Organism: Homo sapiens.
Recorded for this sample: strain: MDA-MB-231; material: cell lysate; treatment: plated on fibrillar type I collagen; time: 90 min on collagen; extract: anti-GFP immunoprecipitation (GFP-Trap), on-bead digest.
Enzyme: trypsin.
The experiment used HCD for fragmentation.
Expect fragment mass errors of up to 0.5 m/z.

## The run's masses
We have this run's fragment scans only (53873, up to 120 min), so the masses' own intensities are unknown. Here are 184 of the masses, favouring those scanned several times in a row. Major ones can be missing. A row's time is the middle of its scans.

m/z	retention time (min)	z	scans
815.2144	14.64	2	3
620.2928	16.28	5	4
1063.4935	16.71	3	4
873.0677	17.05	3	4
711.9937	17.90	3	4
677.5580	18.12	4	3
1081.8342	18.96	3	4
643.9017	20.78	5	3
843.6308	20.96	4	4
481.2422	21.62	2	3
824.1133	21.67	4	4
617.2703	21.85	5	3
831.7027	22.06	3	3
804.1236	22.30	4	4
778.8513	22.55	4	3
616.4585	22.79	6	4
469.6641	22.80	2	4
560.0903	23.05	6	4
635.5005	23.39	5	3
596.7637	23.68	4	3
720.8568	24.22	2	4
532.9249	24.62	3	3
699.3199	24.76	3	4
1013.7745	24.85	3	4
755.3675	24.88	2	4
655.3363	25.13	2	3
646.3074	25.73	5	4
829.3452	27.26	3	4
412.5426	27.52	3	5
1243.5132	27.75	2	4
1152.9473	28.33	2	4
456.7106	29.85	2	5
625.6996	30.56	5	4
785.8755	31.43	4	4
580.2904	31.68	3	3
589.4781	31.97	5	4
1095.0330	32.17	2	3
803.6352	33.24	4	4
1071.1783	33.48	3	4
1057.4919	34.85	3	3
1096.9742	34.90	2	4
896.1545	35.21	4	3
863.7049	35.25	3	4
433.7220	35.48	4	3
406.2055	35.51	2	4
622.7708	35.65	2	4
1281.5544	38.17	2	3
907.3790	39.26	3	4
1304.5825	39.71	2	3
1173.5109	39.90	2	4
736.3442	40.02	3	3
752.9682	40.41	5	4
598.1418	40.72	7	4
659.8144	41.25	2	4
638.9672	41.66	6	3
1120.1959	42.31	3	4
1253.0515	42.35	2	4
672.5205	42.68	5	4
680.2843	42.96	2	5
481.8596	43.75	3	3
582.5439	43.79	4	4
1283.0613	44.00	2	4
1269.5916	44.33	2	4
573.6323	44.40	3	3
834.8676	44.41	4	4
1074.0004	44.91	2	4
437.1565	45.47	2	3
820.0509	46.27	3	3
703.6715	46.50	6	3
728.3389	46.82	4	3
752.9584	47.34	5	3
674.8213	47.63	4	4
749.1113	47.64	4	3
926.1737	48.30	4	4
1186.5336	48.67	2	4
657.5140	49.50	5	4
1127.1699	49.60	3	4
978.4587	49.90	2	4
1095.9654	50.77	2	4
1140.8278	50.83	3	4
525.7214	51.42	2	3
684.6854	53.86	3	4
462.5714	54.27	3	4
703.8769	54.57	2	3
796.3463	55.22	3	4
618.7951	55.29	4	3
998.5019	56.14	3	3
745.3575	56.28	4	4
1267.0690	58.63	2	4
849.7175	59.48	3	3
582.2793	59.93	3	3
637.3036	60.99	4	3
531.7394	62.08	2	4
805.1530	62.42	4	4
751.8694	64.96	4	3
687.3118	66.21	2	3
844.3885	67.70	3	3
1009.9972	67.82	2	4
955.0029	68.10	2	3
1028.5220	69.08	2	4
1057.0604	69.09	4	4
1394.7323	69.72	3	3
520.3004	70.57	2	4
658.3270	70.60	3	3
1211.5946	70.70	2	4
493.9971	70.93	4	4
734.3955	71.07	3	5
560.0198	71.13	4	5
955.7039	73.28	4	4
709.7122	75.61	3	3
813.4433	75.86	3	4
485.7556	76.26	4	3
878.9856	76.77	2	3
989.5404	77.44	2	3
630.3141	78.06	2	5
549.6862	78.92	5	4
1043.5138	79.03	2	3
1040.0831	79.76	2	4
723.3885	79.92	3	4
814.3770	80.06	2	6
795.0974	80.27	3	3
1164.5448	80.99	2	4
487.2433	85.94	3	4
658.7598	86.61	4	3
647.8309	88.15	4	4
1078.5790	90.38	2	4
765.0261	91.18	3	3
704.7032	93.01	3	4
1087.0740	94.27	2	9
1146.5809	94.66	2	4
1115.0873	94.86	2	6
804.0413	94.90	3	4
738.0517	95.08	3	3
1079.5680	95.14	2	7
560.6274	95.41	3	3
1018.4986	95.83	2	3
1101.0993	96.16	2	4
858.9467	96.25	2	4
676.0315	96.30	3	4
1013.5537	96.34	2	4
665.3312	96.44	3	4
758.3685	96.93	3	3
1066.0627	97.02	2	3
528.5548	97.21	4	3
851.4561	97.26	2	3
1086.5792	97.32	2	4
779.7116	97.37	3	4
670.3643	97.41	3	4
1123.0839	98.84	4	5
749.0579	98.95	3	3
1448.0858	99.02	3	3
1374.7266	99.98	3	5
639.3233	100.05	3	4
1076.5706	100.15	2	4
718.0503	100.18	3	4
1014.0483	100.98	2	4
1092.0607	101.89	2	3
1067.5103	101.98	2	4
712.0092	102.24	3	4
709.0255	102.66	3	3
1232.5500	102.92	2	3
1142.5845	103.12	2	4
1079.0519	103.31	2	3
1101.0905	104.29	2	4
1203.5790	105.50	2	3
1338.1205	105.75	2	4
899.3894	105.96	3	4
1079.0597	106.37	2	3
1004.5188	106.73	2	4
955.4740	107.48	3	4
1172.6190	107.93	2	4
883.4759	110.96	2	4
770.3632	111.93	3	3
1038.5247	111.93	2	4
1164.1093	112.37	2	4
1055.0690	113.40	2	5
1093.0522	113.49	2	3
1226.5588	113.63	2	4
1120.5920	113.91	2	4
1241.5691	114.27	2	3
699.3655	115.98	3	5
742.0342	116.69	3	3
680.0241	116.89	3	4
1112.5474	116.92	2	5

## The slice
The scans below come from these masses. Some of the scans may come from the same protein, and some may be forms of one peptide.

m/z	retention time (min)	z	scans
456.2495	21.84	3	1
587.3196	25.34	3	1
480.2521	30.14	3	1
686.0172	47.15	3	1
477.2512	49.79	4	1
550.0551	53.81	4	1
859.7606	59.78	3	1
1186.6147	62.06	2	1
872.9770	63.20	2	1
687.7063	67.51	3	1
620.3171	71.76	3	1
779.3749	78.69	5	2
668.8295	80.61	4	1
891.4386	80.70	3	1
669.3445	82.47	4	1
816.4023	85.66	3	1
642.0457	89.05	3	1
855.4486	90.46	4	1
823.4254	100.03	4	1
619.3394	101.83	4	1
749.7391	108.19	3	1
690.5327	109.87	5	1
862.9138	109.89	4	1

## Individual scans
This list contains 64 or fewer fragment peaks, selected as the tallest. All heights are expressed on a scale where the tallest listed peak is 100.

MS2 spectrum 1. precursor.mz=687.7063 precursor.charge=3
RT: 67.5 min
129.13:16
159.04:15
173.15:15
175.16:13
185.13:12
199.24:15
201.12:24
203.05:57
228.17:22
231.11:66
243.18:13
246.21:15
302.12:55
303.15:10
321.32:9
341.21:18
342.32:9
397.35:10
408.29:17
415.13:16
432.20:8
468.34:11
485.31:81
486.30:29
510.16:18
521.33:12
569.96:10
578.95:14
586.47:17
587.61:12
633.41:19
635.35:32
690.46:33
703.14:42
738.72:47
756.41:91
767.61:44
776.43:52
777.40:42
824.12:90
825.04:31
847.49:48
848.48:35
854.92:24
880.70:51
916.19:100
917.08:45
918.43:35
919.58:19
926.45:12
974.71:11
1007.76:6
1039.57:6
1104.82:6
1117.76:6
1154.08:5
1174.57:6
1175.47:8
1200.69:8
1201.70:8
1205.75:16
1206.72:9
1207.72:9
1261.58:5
Peptide: TEALLEAKTNELINISSSK
Match confidence: near certain, 99%
Explained peaks: 916.19 y17^2 | 824.12 y15^2 | 231.11 b2 | 203.05 a2 | 302.12 b3 | 880.70 y16^2 | 767.61 y14^2 | 703.14 y13^2 | 635.35 y6 | 510.16 b5-H2O | 408.29 y4 | 1205.75 y11 | 415.13 b4 | 129.13 y1-H2O | 521.33 y5 | 397.35 b4-H2O | 1206.72 y11 isotope | 321.32 y3 | 1200.69 b11 | 1201.70 b11 isotope | 1104.82 y10

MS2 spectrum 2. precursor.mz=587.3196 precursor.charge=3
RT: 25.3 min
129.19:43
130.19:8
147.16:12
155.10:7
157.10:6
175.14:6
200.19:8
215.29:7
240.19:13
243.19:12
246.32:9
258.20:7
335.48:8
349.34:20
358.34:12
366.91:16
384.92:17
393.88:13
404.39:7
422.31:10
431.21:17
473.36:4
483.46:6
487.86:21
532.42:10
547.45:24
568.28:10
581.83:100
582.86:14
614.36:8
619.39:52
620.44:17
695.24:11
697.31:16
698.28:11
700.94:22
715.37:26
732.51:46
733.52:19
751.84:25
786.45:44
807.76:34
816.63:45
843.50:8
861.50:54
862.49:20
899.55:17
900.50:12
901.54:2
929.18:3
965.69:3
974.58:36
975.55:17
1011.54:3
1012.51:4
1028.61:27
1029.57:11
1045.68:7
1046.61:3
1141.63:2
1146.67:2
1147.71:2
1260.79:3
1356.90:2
Peptide: KELENTALELSQKEK
Match confidence: near certain, 99%
Explained peaks: 861.50 y7 | 619.39 y5 | 732.51 y6 | 816.63 y14^2 | 786.45 b7 | 129.19 y1-H2O | 974.58 y8 | 807.76 b14^2 | 1028.61 b9 | 715.37 b6 | 751.84 y13^2 | 487.86 y8^2 | 862.49 y7 isotope | 349.34 y9^3 or b6-H2O^2 | 733.52 y6 isotope | 620.44 y5 isotope | 431.21 y7^2 | 899.55 b8 | 384.92 b7-H2O^2 | 975.55 y8 isotope | 366.91 y6^2 | 697.31 b6-H2O | 240.19 b2-H2O | 393.88 b7^2 | 900.50 b8 isotope | 147.16 y1 | 358.34 b6^2 | 1029.57 b9 isotope | 695.24 y12^2 | 532.42 y4 | 422.31 y7-H2O^2 | 843.50 y7-H2O | 614.36 b5 | 1045.68 y9 | 404.39 y3 | 1260.79 y11 | 1046.61 y9 isotope | 1011.54 b9-NH3 | 1146.67 y10 | 1141.63 b10 | 1356.90 b12 | 1147.71 y10 isotope

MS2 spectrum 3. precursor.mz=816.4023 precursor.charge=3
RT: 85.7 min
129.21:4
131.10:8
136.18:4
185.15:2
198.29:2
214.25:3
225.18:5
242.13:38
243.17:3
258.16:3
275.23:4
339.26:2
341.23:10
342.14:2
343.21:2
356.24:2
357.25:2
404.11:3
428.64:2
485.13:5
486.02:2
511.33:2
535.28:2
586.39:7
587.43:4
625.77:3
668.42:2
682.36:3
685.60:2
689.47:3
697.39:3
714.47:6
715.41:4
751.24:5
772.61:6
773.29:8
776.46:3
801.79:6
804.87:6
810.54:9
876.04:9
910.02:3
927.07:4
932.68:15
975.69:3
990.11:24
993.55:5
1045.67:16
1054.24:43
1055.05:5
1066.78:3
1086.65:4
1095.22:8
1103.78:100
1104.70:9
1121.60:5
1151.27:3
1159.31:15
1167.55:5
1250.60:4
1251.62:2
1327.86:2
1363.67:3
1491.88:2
Peptide: IQVQDLMQQLEKQNSEMEQK
Match confidence: near certain, 99%
Explained peaks: 1103.78 y18^2 | 1054.24 y17^2 | 242.13 b2 | 990.11 y16^2 | 932.68 y15^2 | 341.23 b3 | 876.04 y14^2 | 1121.60 y9 | 993.55 y8 | 1167.55 y19^2 | 751.24 y6 | 225.18 b2-NH3 | 1250.60 y10 | 275.23 y2 | 625.77 y10^2 | 214.25 a2 | 1151.27 b19^2 | 258.16 y2-NH3 | 682.36 y11^2 | 404.11 y3 | 697.39 b6 | 1363.67 y11 | 535.28 y4 | 1491.88 y12 | 1251.62 y10 isotope

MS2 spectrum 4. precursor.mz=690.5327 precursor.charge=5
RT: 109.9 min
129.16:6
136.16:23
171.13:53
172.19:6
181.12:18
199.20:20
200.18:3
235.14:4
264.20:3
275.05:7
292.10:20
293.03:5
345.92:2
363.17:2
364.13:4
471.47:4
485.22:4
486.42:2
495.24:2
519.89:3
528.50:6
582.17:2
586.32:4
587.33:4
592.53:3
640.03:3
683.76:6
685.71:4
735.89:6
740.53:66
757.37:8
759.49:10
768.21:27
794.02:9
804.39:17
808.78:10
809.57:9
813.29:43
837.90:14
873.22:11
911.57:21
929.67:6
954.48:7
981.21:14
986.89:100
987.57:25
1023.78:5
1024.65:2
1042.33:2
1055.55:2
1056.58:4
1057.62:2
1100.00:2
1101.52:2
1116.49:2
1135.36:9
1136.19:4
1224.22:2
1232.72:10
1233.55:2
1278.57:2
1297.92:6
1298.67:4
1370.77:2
Peptide: VVYQPEHMSFEELLKVFWENHDPTQGMR picked at isotope +2
Match confidence: near certain, 98%
Explained peaks: 986.89 y24^3 | 171.13 a2 | 136.16 Y immonium | 911.57 y22^3 | 199.20 b2 | 181.12 b2-H2O | 804.39 y7 | 873.22 y14^2 | 759.49 y12^2 | 808.78 y13^2 | 929.67 y15^2 | 1297.92 y21^2 | 363.17 y3 | 1055.55 y9

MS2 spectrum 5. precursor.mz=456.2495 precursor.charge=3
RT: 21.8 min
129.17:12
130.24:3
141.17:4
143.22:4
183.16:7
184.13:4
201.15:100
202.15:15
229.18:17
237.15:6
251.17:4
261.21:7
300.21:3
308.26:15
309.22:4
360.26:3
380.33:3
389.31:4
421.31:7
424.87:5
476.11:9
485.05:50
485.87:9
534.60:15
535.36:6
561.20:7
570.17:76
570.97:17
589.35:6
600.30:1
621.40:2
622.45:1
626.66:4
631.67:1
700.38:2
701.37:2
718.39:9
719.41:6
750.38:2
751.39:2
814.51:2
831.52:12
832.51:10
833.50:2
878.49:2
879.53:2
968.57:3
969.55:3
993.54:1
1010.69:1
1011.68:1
Peptide: DLAVHLEAEKNK
Match confidence: near certain, 99%
Explained peaks: 201.15 a2 | 570.17 y10^2 | 485.05 y8^2 | 229.18 b2 | 534.60 y9^2 | 831.52 y7 | 129.17 y1-H2O | 718.39 y6 | 476.11 y8-H2O^2 or y8-NH3^2 | 261.21 y2 | 589.35 y5 | 389.31 y3 | 626.66 y11^2 | 300.21 b3 | 968.57 y8

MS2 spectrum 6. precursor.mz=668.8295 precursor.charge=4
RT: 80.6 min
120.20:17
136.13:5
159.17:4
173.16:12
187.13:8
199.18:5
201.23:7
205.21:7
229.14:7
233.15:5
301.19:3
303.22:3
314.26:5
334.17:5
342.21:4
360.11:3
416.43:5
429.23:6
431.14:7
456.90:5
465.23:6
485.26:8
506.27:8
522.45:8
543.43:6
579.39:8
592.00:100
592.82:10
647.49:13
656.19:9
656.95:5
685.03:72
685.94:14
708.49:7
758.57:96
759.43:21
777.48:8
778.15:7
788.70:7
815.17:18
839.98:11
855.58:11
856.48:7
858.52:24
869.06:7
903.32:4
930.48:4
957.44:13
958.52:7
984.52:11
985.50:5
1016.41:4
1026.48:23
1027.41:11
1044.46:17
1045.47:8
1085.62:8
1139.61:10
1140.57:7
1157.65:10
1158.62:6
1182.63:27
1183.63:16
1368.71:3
Peptide: GGNLYHTDVSLFGEPTEFEYLRK
Match confidence: near certain, 99%
Explained peaks: 592.00 y9^2 | 758.57 y12^2 | 685.03 y11^2 | 1182.63 y9 | 858.52 y14^2 or b8 | 1026.48 b10-H2O | 815.17 y13^2 | 120.20 F immonium | 1044.46 b10 | 1183.63 y9 isotope | 957.44 b9 | 984.52 y7 | 855.58 y6 | 1157.65 b11 | 1139.61 b11-H2O | 506.27 y12^3 | 579.39 y4 | 1045.47 b10 isotope | 1085.62 y8 | 856.48 y6 isotope | 958.52 b9 isotope | 201.23 a3 | 708.49 y5 | 229.14 b3 | 543.43 y8^2 | 1158.62 b11 isotope | 136.13 Y immonium | 416.43 y3 | 985.50 y7 isotope | 342.21 b4 | 303.22 y2 | 1368.71 y11

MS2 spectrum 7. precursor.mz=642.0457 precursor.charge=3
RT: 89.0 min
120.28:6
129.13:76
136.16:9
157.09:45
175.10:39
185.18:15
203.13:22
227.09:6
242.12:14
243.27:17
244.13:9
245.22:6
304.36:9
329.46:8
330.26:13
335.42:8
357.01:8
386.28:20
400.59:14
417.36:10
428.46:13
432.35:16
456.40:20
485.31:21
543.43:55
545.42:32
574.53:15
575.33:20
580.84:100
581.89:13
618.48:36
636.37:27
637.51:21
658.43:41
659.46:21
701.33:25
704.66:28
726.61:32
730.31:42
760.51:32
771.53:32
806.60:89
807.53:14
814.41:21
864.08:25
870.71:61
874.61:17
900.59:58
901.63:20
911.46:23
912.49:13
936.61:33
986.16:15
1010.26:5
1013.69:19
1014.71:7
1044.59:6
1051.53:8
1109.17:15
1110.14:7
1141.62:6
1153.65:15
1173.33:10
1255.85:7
Peptide: ALKDQINQLELLLKER
Match confidence: near certain, 99%
Explained peaks: 580.84 y14^3 | 806.60 y13^2 | 870.71 y14^2 | 900.59 y7 | 658.43 y5 | 175.10 y1 | 618.48 y15^3 | 545.42 y4 | 771.53 y6 | 636.37 parent-H2O^3 | 911.46 b8 | 659.46 y5 isotope | 386.28 y6^2 | 901.63 y7 isotope | 456.40 b8^2 | 1013.69 y8 | 432.35 y3 | 185.18 b2 | 1153.65 b10 | 912.49 b8 isotope | 335.42 b6^2 | 1014.71 y8 isotope | 1255.85 y10 | 1141.62 y9

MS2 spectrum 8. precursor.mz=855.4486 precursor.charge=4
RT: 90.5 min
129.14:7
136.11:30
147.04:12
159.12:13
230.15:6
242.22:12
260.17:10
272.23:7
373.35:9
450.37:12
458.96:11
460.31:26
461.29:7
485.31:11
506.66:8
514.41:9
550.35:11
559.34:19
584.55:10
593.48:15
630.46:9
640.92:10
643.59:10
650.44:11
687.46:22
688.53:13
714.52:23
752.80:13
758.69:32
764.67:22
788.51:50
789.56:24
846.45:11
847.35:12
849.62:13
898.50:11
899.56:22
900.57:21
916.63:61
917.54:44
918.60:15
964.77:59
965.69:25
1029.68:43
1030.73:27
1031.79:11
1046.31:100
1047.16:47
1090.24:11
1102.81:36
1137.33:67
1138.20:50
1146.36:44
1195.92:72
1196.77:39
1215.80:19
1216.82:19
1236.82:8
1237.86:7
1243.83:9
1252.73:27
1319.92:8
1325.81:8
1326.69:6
Peptide: KHLQEEFDASLEEKDQYISVLQTQVSLLK
Match confidence: near certain, 99%
Explained peaks: 1046.31 b17^2 | 1195.92 b20^2 | 916.63 y8 | 964.77 b16^2 | 788.51 y7 | 917.54 y8 isotope | 1146.36 b19^2 | 1029.68 y9 | 1102.81 b18^2 | 136.11 Y immonium | 1030.73 y9 isotope | 460.31 y4 | 789.56 y7 isotope | 714.52 b12^2 | 764.67 b19^3 | 899.56 y8-NH3 | 687.46 y6 | 1215.80 y11 | 559.34 y5 | 1216.82 y11 isotope | 593.48 b10^2 | 242.22 y2-H2O | 147.04 y1 | 458.96 y8^2 | 898.50 y8-H2O | 260.17 y2 | 643.59 b16^3 | 373.35 y3 | 514.41 b8^2 | 461.29 y4 isotope | 129.14 y1-H2O

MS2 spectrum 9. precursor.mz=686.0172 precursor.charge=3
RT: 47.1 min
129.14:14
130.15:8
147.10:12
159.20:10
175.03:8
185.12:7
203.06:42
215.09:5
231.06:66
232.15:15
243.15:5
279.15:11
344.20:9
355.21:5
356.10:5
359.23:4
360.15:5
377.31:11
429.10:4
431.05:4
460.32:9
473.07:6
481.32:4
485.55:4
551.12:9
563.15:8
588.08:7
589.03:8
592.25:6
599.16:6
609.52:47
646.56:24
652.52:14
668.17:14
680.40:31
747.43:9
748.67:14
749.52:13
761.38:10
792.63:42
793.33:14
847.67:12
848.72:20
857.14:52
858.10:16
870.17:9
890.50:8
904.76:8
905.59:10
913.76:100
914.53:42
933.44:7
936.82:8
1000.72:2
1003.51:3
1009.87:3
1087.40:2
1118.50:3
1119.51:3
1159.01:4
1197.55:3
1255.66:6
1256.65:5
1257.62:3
Peptide: TELESLKHQQDALWTEK
Match confidence: near certain, 99%
Explained peaks: 913.76 y15^2 | 231.06 b2 | 857.14 y14^2 | 609.52 y15^3 | 203.06 a2 | 792.63 y13^2 | 680.40 parent-H2O^3 | 646.56 b11-H2O^2 or y16-H2O^3 | 748.67 y12^2 | 652.52 y16^3 | 129.14 y1-H2O | 147.10 y1 | 377.31 y3 | 159.20 W immonium | 344.20 b3 | 747.43 y6 | 563.15 y4 | 1255.66 y10 | 473.07 b4 | 360.15 y3-NH3 | 1256.65 y10 isotope | 359.23 y3-H2O | 1118.50 y9

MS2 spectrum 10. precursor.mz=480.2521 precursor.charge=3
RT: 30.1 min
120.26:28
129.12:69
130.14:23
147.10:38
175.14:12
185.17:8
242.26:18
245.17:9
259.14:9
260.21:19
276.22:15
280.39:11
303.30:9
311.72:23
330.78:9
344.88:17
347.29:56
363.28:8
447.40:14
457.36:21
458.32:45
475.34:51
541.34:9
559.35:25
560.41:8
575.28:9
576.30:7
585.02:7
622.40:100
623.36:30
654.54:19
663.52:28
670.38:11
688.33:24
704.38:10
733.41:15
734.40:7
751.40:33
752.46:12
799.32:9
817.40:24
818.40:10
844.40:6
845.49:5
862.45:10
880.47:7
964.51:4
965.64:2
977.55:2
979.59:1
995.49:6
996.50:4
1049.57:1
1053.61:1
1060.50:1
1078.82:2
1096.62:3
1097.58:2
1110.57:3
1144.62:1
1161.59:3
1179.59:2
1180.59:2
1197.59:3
Peptide: LKTTDEEFQSLK
Match confidence: near certain, 99%
Explained peaks: 622.40 y5 | 129.12 y1-H2O | 347.29 y3 | 475.34 y4 | 458.32 y4-NH3 | 147.10 y1 | 751.40 y6 | 623.36 y5 isotope | 663.52 y11^2 | 559.35 b5 | 688.33 b6 | 817.40 b7 | 311.72 y5^2 | 457.36 y4-H2O | 654.54 y11-H2O^2 | 260.21 y2 | 242.26 b2 | 344.88 b6^2 | 733.41 y6-H2O | 752.46 y6 isotope | 670.38 b6-H2O | 280.39 b5^2 | 862.45 y7-H2O | 818.40 b7 isotope | 541.34 b5-H2O | 560.41 b5 isotope | 880.47 y7 | 995.49 y8 | 964.51 b8 | 996.50 y8 isotope | 1096.62 y9 | 1161.59 b10-H2O | 1197.59 y10 | 977.55 y8-H2O | 1180.59 y10-NH3 | 1097.58 y9 isotope | 1179.59 b10 | 965.64 b8 isotope

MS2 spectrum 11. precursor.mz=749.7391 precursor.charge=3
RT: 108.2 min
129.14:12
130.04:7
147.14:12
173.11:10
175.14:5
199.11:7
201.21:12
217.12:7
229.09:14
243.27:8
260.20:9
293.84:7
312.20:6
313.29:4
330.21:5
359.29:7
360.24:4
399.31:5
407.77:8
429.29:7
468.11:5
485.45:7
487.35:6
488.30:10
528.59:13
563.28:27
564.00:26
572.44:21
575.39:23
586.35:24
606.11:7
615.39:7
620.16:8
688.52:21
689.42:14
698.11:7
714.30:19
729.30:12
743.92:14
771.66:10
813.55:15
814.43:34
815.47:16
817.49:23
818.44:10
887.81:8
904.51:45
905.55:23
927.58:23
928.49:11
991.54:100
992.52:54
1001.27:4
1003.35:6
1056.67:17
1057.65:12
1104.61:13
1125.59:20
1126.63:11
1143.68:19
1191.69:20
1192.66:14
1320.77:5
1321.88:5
Peptide: LDVKQTELESLSSELSEVLK
Match confidence: near certain, 99%
Explained peaks: 991.54 y9 | 992.52 y9 isotope | 904.51 y8 | 814.43 b7 | 927.58 b8 | 905.55 y8 isotope | 575.39 y5 | 817.49 y7 | 688.52 y6 | 572.44 b10^2 | 1191.69 y11 | 1125.59 b10-H2O | 1143.68 b10 | 1056.67 b9 | 815.47 b7 isotope | 1192.66 y11 isotope | 743.92 parent-H2O^3 | 229.09 b2 | 1104.61 y10 | 129.14 y1-H2O | 1057.65 b9 isotope | 201.21 a2 | 147.14 y1 | 928.49 b8 isotope | 1126.63 b10-H2O isotope | 771.66 b14-H2O^2 | 488.30 y4 | 818.44 y7 isotope | 260.20 y2 | 243.27 y2-NH3 | 407.77 b7^2 | 359.29 y3 | 1320.77 y12 | 1321.88 y12 isotope | 1001.27 y18-H2O^2

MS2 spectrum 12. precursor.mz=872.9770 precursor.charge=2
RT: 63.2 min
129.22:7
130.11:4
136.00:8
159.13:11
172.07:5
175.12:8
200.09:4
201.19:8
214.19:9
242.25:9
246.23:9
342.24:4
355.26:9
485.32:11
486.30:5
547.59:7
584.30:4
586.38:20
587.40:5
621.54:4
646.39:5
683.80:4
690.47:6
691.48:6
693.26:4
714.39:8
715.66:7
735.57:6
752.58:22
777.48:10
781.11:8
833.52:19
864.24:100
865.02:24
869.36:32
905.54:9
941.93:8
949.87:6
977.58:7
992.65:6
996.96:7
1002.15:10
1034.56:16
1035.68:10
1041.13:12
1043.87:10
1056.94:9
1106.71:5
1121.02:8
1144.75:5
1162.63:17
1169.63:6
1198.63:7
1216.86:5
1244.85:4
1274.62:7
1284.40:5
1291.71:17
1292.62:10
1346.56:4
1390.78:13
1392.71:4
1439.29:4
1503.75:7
Peptide: QILVEKENMILQMR
Match confidence: near certain, 99%
Explained peaks: 864.24 parent-H2O^2 | 752.58 y12^2 | 1291.71 y10 | 1162.63 y9 | 1034.56 y8 | 1390.78 y11 | 1035.68 y8 isotope | 1292.62 y10 isotope | 214.19 a2 | 905.54 y7 | 242.25 b2 | 355.26 b3 | 175.12 y1 | 1503.75 y12 | 1198.63 b10 | 1274.62 y10-NH3 | 646.39 y10^2 | 1144.75 y9-H2O

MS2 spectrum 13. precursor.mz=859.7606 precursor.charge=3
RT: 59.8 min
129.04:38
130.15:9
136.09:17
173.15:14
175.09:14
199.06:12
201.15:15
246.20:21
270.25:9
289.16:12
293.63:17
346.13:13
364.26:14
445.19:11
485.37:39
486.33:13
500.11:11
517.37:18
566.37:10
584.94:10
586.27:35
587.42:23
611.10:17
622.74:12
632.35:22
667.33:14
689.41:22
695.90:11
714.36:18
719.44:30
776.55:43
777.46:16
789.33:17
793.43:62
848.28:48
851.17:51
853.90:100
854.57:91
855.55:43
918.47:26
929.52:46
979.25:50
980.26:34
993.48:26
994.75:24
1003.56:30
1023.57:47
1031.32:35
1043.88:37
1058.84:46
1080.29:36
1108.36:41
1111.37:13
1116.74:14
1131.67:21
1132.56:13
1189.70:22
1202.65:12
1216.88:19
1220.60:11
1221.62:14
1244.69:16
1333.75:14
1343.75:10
Peptide: EAYEKDEQINLLKEELDQQNK
Match confidence: near certain, 99%
Explained peaks: 853.90 parent-H2O^3 | 793.43 y13^2 or y19^3 | 979.25 y16^2 | 129.04 y1-H2O | 1031.32 b17^2 | 1003.56 y8 | 993.48 b8 | 632.35 y5 | 1131.67 y9 | 517.37 y4 | 136.09 Y immonium | 611.10 b10^2 | 1244.69 y10 | 201.15 b2 | 173.15 a2 | 1333.75 b11 | 667.33 b11^2 | 364.26 b3 | 1132.56 y9 isotope | 346.13 b3-H2O | 622.74 y10^2 | 695.90 y17^3 | 1220.60 b10

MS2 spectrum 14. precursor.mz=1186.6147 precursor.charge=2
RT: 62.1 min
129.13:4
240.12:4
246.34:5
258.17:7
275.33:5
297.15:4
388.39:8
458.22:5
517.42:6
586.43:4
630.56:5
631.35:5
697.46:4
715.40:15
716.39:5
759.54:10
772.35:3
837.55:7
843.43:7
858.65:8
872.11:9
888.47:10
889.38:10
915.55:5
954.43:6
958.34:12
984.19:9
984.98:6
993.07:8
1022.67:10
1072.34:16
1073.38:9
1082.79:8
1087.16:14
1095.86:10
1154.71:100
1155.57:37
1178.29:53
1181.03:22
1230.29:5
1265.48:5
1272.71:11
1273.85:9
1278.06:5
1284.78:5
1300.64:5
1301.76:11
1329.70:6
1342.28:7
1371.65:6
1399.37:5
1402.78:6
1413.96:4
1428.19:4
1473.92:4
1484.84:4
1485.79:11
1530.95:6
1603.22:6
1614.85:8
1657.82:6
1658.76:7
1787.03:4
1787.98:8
Peptide: ISQEKEQQESLALEELELQK
Match confidence: near certain, 99%
Explained peaks: 1072.34 y9 or a9 | 715.40 b6 | 958.34 y16^2 | 1272.71 y11 | 759.54 y6 | 888.47 y7 | 1022.67 y17^2 | 984.19 b17-H2O^2 | 1273.85 y11 isotope | 872.11 b15^2 | 993.07 b17^2 | 388.39 y3 | 843.43 b7 | 1658.76 y14 isotope | 258.17 y2-NH3 | 517.42 y4 | 1371.65 b12 | 954.43 b8-NH3 | 1657.82 y14 | 1300.64 b11 | 275.33 y2 | 458.22 b4 | 630.56 y5 | 716.39 b6 isotope | 697.46 b6-H2O | 1787.03 y15 | 129.13 y1-H2O | 1484.84 b13 | 586.43 b5

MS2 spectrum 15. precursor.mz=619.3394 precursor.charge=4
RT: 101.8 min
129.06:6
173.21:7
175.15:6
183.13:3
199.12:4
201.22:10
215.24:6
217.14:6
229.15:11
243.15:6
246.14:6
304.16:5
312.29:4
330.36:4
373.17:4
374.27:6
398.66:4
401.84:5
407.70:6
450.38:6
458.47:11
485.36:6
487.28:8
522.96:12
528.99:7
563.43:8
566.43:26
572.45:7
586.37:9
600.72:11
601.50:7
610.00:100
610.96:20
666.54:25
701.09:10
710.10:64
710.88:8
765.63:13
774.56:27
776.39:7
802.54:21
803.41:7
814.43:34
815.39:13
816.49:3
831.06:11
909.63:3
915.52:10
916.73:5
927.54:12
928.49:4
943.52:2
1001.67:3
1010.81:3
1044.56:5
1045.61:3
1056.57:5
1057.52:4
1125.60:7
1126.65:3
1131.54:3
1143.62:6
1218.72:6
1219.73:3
Compared with scan 11, the neutral mass is about 227.13 Da heavier. Recurring here: that scan's b2, b7, b7^2, b8, b9, b10 and b10^2. Moved by the same mass: that scan's y1 to 374.27 (y3 here), y2 to 487.28 (y4 here), y3 to 586.37 (y5 here), y5 to 802.54 (y7 here), y6 to 915.52 (y8 here).
Peptide: LDVKQTELESLSSELSEVLKAR
Match confidence: near certain, 99%
Explained peaks: 610.00 y11^2 | 710.10 y13^2 | 814.43 b7 | 774.56 y14^2 | 566.43 y10^2 | 666.54 y12^2 | 802.54 y7 | 815.39 b7 isotope | 765.63 y14-H2O^2 | 522.96 y9^2 | 927.54 b8 | 458.47 y8^2 | 229.15 b2 | 831.06 y15^2 | 201.22 a2 | 915.52 y8 | 701.09 y13-H2O^2 | 586.37 y5 | 487.28 y4 | 572.45 b10^2 | 1125.60 b10-H2O | 803.41 y7 isotope | 374.27 y3 | 1218.72 y11 | 407.70 b7^2 | 246.14 y2 | 1143.62 b10 | 175.15 y1 | 401.84 y7^2 | 1056.57 b9 | 1044.56 y9 | 1057.52 b9 isotope | 928.49 b8 isotope | 1219.73 y11 isotope | 1045.61 y9 isotope | 1131.54 y10

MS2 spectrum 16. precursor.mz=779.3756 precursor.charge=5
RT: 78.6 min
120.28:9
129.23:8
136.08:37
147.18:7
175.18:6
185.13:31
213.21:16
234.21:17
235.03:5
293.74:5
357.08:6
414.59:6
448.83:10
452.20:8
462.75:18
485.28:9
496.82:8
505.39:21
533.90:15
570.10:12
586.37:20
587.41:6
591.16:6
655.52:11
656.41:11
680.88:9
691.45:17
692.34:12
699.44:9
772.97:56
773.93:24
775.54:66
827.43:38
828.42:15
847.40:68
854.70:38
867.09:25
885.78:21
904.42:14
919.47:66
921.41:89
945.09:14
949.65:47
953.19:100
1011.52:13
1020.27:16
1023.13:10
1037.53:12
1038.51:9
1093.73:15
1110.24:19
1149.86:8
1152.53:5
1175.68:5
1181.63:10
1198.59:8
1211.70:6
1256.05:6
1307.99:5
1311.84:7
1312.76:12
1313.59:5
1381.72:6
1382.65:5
Peptide: VLSEHGFGPITTDIREGQTFYYAEDYHQQYLSK
Match confidence: near certain, 99%
Explained peaks: 953.19 y23^3 | 847.40 y20^3 | 919.47 y22^3 | 772.97 y12^2 | 827.43 b8 | 854.70 y13^2 | 136.08 Y immonium | 185.13 a2 | 885.78 y21^3 | 1110.24 y28^3 | 462.75 b9^2 | 691.45 y11^2 | 234.21 y2 | 1020.27 b19^2 | 213.21 b2 | 533.90 y8^2 | 1093.73 b20^2 | 828.42 b8 isotope | 1037.53 b10 | 570.10 b11^2 | 1023.13 y25^3 | 1181.63 y9 | 1038.51 b10 isotope | 120.28 F immonium | 452.20 y7^2 | 129.23 y1-H2O | 147.18 y1 | 414.59 b8^2 | 1211.70 a12 | 1381.72 y11 | 1382.65 y11 isotope

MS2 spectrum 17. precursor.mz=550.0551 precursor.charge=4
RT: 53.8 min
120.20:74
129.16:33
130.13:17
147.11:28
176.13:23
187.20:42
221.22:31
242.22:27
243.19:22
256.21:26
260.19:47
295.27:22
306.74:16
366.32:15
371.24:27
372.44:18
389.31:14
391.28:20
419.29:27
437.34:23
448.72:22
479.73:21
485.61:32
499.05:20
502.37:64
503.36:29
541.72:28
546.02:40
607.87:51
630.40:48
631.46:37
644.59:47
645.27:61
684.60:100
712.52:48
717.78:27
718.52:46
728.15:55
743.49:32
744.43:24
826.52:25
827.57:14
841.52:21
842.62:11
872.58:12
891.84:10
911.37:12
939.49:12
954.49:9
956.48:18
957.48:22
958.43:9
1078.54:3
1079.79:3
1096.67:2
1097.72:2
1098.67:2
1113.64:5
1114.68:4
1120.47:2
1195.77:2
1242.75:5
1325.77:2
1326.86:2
Peptide: FTQHQNTVKELQIQLELK
Match confidence: near certain, 99%
Explained peaks: 120.20 F immonium | 502.37 y4 | 728.15 b12^2 | 630.40 y5 | 260.19 y2 | 129.16 y1-H2O | 743.49 y6 | 485.61 b12^3 | 221.22 a2 | 503.36 y4 isotope | 147.11 y1 | 242.22 y2-H2O | 371.24 y3-H2O | 956.48 b8 | 389.31 y3 | 939.49 b8-NH3 | 911.37 y15^2 | 1113.64 y9 | 1114.68 y9 isotope | 1096.67 y9-NH3

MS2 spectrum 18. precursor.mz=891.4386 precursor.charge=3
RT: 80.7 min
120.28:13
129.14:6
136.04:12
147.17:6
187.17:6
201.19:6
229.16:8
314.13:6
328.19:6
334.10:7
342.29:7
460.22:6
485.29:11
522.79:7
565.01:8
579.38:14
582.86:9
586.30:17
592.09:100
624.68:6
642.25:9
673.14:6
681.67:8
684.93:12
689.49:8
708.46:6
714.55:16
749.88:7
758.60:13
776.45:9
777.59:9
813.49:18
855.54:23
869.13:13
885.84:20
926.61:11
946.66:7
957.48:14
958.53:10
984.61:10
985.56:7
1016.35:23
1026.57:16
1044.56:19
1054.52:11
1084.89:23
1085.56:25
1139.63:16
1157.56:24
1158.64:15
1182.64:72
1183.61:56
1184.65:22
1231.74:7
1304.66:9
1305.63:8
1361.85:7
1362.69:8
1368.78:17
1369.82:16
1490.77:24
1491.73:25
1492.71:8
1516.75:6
The same neutral mass as scan 6, at another charge and at about the same time. Shared peaks include scan 6's y6, y7, y8, y9, y9^2, y11, y11^2 and y12^2.
Peptide: GGNLYHTDVSLFGEPTEFEYLRK
Match confidence: near certain, 99%
Explained peaks: 592.09 y9^2 | 1182.64 y9 | 1183.61 y9 isotope | 1085.56 y8 | 1491.73 b14 isotope | 1157.56 b11 | 1490.77 b14 | 855.54 y6 | 1084.89 y18^2 | 1016.35 y17^2 | 885.84 parent-H2O^3 | 1044.56 b10 | 1368.78 y11 | 1139.63 b11-H2O | 1369.82 y11 isotope | 1026.57 b10-H2O | 1158.64 b11 isotope | 579.38 y4 | 957.48 b9 | 120.28 F immonium | 758.60 y12^2 | 136.04 Y immonium | 684.93 y11^2 | 984.61 y7 | 958.53 b9 isotope | 1304.66 b12 | 642.25 b6 | 1305.63 b12 isotope | 681.67 b13^2 | 229.16 b3 | 522.79 b10^2 | 1361.85 b13 | 985.56 y7 isotope | 342.29 b4 | 129.14 y1-H2O | 708.46 y5 | 201.19 a3 | 314.13 a4 | 147.17 y1

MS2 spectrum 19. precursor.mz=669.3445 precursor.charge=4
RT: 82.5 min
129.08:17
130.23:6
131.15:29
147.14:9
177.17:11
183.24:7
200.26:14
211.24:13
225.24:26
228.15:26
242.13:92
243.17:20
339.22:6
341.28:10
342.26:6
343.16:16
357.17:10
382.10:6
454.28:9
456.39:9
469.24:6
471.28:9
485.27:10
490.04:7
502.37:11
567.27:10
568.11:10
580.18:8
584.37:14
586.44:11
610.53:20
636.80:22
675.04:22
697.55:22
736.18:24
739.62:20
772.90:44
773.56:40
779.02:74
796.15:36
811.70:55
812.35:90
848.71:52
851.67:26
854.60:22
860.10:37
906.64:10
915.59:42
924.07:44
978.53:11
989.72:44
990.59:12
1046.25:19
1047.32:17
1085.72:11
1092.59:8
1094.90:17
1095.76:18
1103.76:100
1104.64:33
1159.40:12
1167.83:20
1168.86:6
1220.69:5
Against scan 3, the neutral mass is about 227.16 Da heavier. Recurring here: scan 3's b2, b3 and b6. Shifted by that mass, divided by the ion's charge: scan 3's y2 to 502.37 (y4 here), y6 to 978.53 (y8 here), y8 to 1220.69 (y10 here), y10^2 to 739.62 (y12^2 here), y11^2 to 796.15 (y13^2 here).
Peptide: IQVQDLMQQLEKQNSEMEQKVK
Match confidence: near certain, 99%
Explained peaks: 1103.76 y18^2 | 242.13 b2 | 779.02 y19^3 | 811.70 y20^3 | 848.71 b14^2 or y21-H2O^3 | 989.72 y16^2 | 924.07 y15^2 | 860.10 y14^2 | 796.15 y13^2 | 228.15 y2-H2O | 736.18 y18^3 | 675.04 y11^2 | 854.60 y21^3 | 697.55 b6 | 1167.83 y19^2 | 739.62 y12^2 | 1046.25 y17^2 | 129.08 y1-H2O | 584.37 b5 | 502.37 y4 | 978.53 y8 | 485.27 y4-NH3 | 341.28 b3 | 567.27 b5-NH3 | 357.17 y3-NH3 | 147.14 y1 | 1092.59 y9 | 490.04 y8^2 | 382.10 y6^2 | 469.24 b4 | 1220.69 y10

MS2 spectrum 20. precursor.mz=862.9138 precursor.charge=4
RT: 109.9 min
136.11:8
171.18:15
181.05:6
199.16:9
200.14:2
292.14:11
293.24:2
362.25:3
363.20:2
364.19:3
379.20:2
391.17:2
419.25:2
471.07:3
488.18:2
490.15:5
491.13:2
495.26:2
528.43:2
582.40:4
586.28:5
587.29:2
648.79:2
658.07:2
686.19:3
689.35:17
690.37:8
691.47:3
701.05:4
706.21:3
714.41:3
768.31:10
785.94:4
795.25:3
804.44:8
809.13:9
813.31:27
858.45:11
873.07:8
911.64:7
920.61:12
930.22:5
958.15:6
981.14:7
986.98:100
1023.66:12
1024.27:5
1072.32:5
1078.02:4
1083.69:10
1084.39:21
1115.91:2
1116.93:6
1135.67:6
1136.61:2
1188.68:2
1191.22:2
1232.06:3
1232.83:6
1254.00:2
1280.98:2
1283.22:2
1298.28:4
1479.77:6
Peptide: VVYQPEHMSFEELLKVFWENHDPTQGMR picked at isotope +2
Match confidence: likely, 70%
Other possibilities: VVYQPEHMSFEELLKVFWEN(deam)HDPTQGMR picked at isotope +1 [long shot, 30%]
Deamidation and a 13C precursor both add about 1 Da.
Explained peaks for the leading candidate: 689.35 y6 | 171.18 a2 | 1083.69 y26^3 | 199.16 b2 | 809.13 y13^2 | 804.44 y7 | 690.37 y6 isotope | 136.11 Y immonium | 873.07 y14^2 | 181.05 b2-H2O | 490.15 b4 | 582.40 y14^3 | 362.25 b3 | 1232.06 y20^2 | 528.43 y9^2

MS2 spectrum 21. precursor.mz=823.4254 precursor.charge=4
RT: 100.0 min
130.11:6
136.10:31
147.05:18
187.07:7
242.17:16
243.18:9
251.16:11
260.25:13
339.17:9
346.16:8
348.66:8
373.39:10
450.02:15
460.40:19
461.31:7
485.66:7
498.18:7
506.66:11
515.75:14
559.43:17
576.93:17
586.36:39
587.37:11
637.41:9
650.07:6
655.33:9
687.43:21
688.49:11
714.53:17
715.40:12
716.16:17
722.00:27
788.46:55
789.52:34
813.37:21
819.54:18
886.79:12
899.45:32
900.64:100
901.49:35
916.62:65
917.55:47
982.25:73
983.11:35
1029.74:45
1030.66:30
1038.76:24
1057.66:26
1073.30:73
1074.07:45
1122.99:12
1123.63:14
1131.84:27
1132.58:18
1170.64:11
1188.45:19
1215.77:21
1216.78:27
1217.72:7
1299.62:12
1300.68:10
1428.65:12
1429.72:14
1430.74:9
Relative to scan 8, the neutral mass is about 128.09 Da lighter. The peaks in common include that scan's y3, y4, y5, y6, y7, y8, y9 and y11. Shifted by that mass, divided by the ion's charge: scan 8's b16^2 to 900.64 (b15^2 here), b17^2 to 982.25 (b16^2 here), b18^2 to 1038.76 (b17^2 here), b19^3 to 722.00 (b18^3 here), b20^2 to 1131.84 (b19^2 here).
Peptide: HLQEEFDASLEEKDQYISVLQTQVSLLK
Match confidence: near certain, 99%
Explained peaks: 900.64 b15^2 | 1073.30 b18-H2O^2 | 982.25 b16^2 | 916.62 y8 | 788.46 y7 | 917.55 y8 isotope | 1029.74 y9 | 789.52 y7 isotope | 899.45 b7 | 136.10 Y immonium | 1030.66 y9 isotope | 722.00 b18^3 | 1131.84 b19^2 | 1057.66 b9 | 1038.76 b17^2 | 1215.77 y11 | 687.43 y6 | 1188.45 b20^2 or y21-NH3^2 | 460.40 y4 | 147.05 y1 | 559.43 y5 | 242.17 y2-H2O | 260.25 y2 | 1299.62 b11 | 1428.65 b12 | 688.49 y6 isotope | 1170.64 b10 | 251.16 b2 | 373.39 y3 | 1300.68 b11 isotope | 637.41 b5 | 655.33 b16^3 | 461.31 y4 isotope | 187.07 y3^2 | 485.66 b8^2 | 130.11 y1-NH3

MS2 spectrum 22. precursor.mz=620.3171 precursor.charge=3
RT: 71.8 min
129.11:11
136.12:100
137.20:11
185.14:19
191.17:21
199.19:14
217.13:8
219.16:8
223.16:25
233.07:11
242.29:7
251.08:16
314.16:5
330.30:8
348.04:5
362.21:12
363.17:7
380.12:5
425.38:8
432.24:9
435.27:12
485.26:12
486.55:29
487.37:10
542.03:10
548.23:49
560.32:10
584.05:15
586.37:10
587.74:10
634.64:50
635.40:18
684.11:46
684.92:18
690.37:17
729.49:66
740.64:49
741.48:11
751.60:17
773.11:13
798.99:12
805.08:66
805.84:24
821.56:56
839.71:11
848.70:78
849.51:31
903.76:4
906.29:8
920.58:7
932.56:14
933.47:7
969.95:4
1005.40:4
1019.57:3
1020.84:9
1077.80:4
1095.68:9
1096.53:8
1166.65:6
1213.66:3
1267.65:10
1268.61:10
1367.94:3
Peptide: YSELVTAYQMLQREK
Match confidence: near certain, 99%
Explained peaks: 136.12 Y immonium | 848.70 y14^2 | 805.08 y13^2 | 634.64 y10^2 | 548.23 y8^2 | 740.64 y12^2 | 684.11 y11^2 | 223.16 a2 | 251.08 b2 | 584.05 y9^2 | 932.56 y7 | 362.21 b3-H2O | 129.11 y1-H2O | 233.07 b2-H2O | 560.32 y4 | 1267.65 y10 | 1095.68 y8 | 432.24 y3 | 933.47 y7 isotope | 1166.65 y9 | 380.12 b3

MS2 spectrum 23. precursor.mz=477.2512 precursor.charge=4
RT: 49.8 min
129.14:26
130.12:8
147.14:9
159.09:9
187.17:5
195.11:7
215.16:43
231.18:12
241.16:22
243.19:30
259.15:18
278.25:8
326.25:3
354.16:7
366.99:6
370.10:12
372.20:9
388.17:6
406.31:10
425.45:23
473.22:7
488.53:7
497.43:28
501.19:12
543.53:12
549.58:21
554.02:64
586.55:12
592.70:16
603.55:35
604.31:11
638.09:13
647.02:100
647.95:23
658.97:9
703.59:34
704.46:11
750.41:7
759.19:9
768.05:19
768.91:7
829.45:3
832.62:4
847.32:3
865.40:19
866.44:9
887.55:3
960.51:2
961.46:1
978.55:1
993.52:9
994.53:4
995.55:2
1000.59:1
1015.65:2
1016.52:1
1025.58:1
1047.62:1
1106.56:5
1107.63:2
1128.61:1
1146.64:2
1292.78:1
Peptide: LEEELSVLKDQTDKMK
Match confidence: near certain, 99%
Explained peaks: 647.02 y11^2 | 554.02 y9^2 | 215.16 a2 | 603.55 y10^2 | 703.59 y12^2 | 243.19 b2 | 497.43 y8^2 | 129.14 y1-H2O | 865.40 y7 | 768.05 y13^2 | 638.09 y11-H2O^2 | 501.19 b4 | 406.31 y3 | 759.19 y13-H2O^2 | 372.20 b3 | 147.14 y1 | 866.44 y7 isotope | 993.52 y8 | 278.25 y2 | 750.41 y6 | 354.16 b3-H2O | 388.17 y3-H2O | 1106.56 y9 | 994.53 y8 isotope | 832.62 y14^2 | 847.32 y7-H2O | 1107.63 y9 isotope | 1292.78 y11

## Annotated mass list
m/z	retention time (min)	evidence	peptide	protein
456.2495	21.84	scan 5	DLAVHLEAEKNK	GOLGA4
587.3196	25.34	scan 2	KELENTALELSQKEK	GOLGA4
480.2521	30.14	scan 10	LKTTDEEFQSLK	GOLGA4
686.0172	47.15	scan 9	TELESLKHQQDALWTEK	GOLGA4
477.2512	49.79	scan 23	LEEELSVLKDQTDKMK	GOLGA4
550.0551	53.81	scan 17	FTQHQNTVKELQIQLELK	GOLGA4
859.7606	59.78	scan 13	EAYEKDEQINLLKEELDQQNK	GOLGA4
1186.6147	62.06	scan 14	ISQEKEQQESLALEELELQK	GOLGA4
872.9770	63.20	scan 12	QILVEKENMILQMR	GOLGA4
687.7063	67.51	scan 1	TEALLEAKTNELINISSSK	GOLGA4
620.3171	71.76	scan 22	YSELVTAYQMLQREK	GOLGA4
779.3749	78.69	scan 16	VLSEHGFGPITTDIREGQTFYYAEDYHQQYLSK	MSRA
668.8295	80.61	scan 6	GGNLYHTDVSLFGEPTEFEYLRK	GOLGA4
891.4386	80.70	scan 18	GGNLYHTDVSLFGEPTEFEYLRK	GOLGA4
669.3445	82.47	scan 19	IQVQDLMQQLEKQNSEMEQKVK	GOLGA4
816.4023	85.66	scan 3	IQVQDLMQQLEKQNSEMEQK	GOLGA4
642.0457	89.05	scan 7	ALKDQINQLELLLKER	GOLGA4
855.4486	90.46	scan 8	KHLQEEFDASLEEKDQYISVLQTQVSLLK	GOLGA4
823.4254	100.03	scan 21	HLQEEFDASLEEKDQYISVLQTQVSLLK	GOLGA4
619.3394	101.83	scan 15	LDVKQTELESLSSELSEVLKAR	GOLGA4
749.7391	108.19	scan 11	LDVKQTELESLSSELSEVLK	GOLGA4
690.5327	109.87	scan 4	VVYQPEHMSFEELLKVFWENHDPTQGMR picked at isotope +2	MSRA
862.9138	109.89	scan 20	VVYQPEHMSFEELLKVFWENHDPTQGMR picked at isotope +2 (uncertain)	MSRA

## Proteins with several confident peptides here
- Scans 1, 2, 3, 5, 6, 7, 8, 9, 10, 11, 12, 13, 14, 15, 17, 18, 19, 21, 22 and 23: 19 peptides of Golgin subfamily A member 4 (GOLGA4, Q13439). These scans cover residues 157-171, 204-232, 525-544, 589-600, 614-630, 679-700, 703-718, 753-768, 861-882, 904-917, 983-997, 1178-1189, 1224-1242, 1453-1470, 1473-1493 and 2158-2180 of its 2230 residues.
- Scans 4, 16 and 20: 2 peptides of Mitochondrial peptide methionine sulfoxide reductase (MSRA, Q9UJ68). These scans cover residues 121-148 and 182-214 of its 235 residues.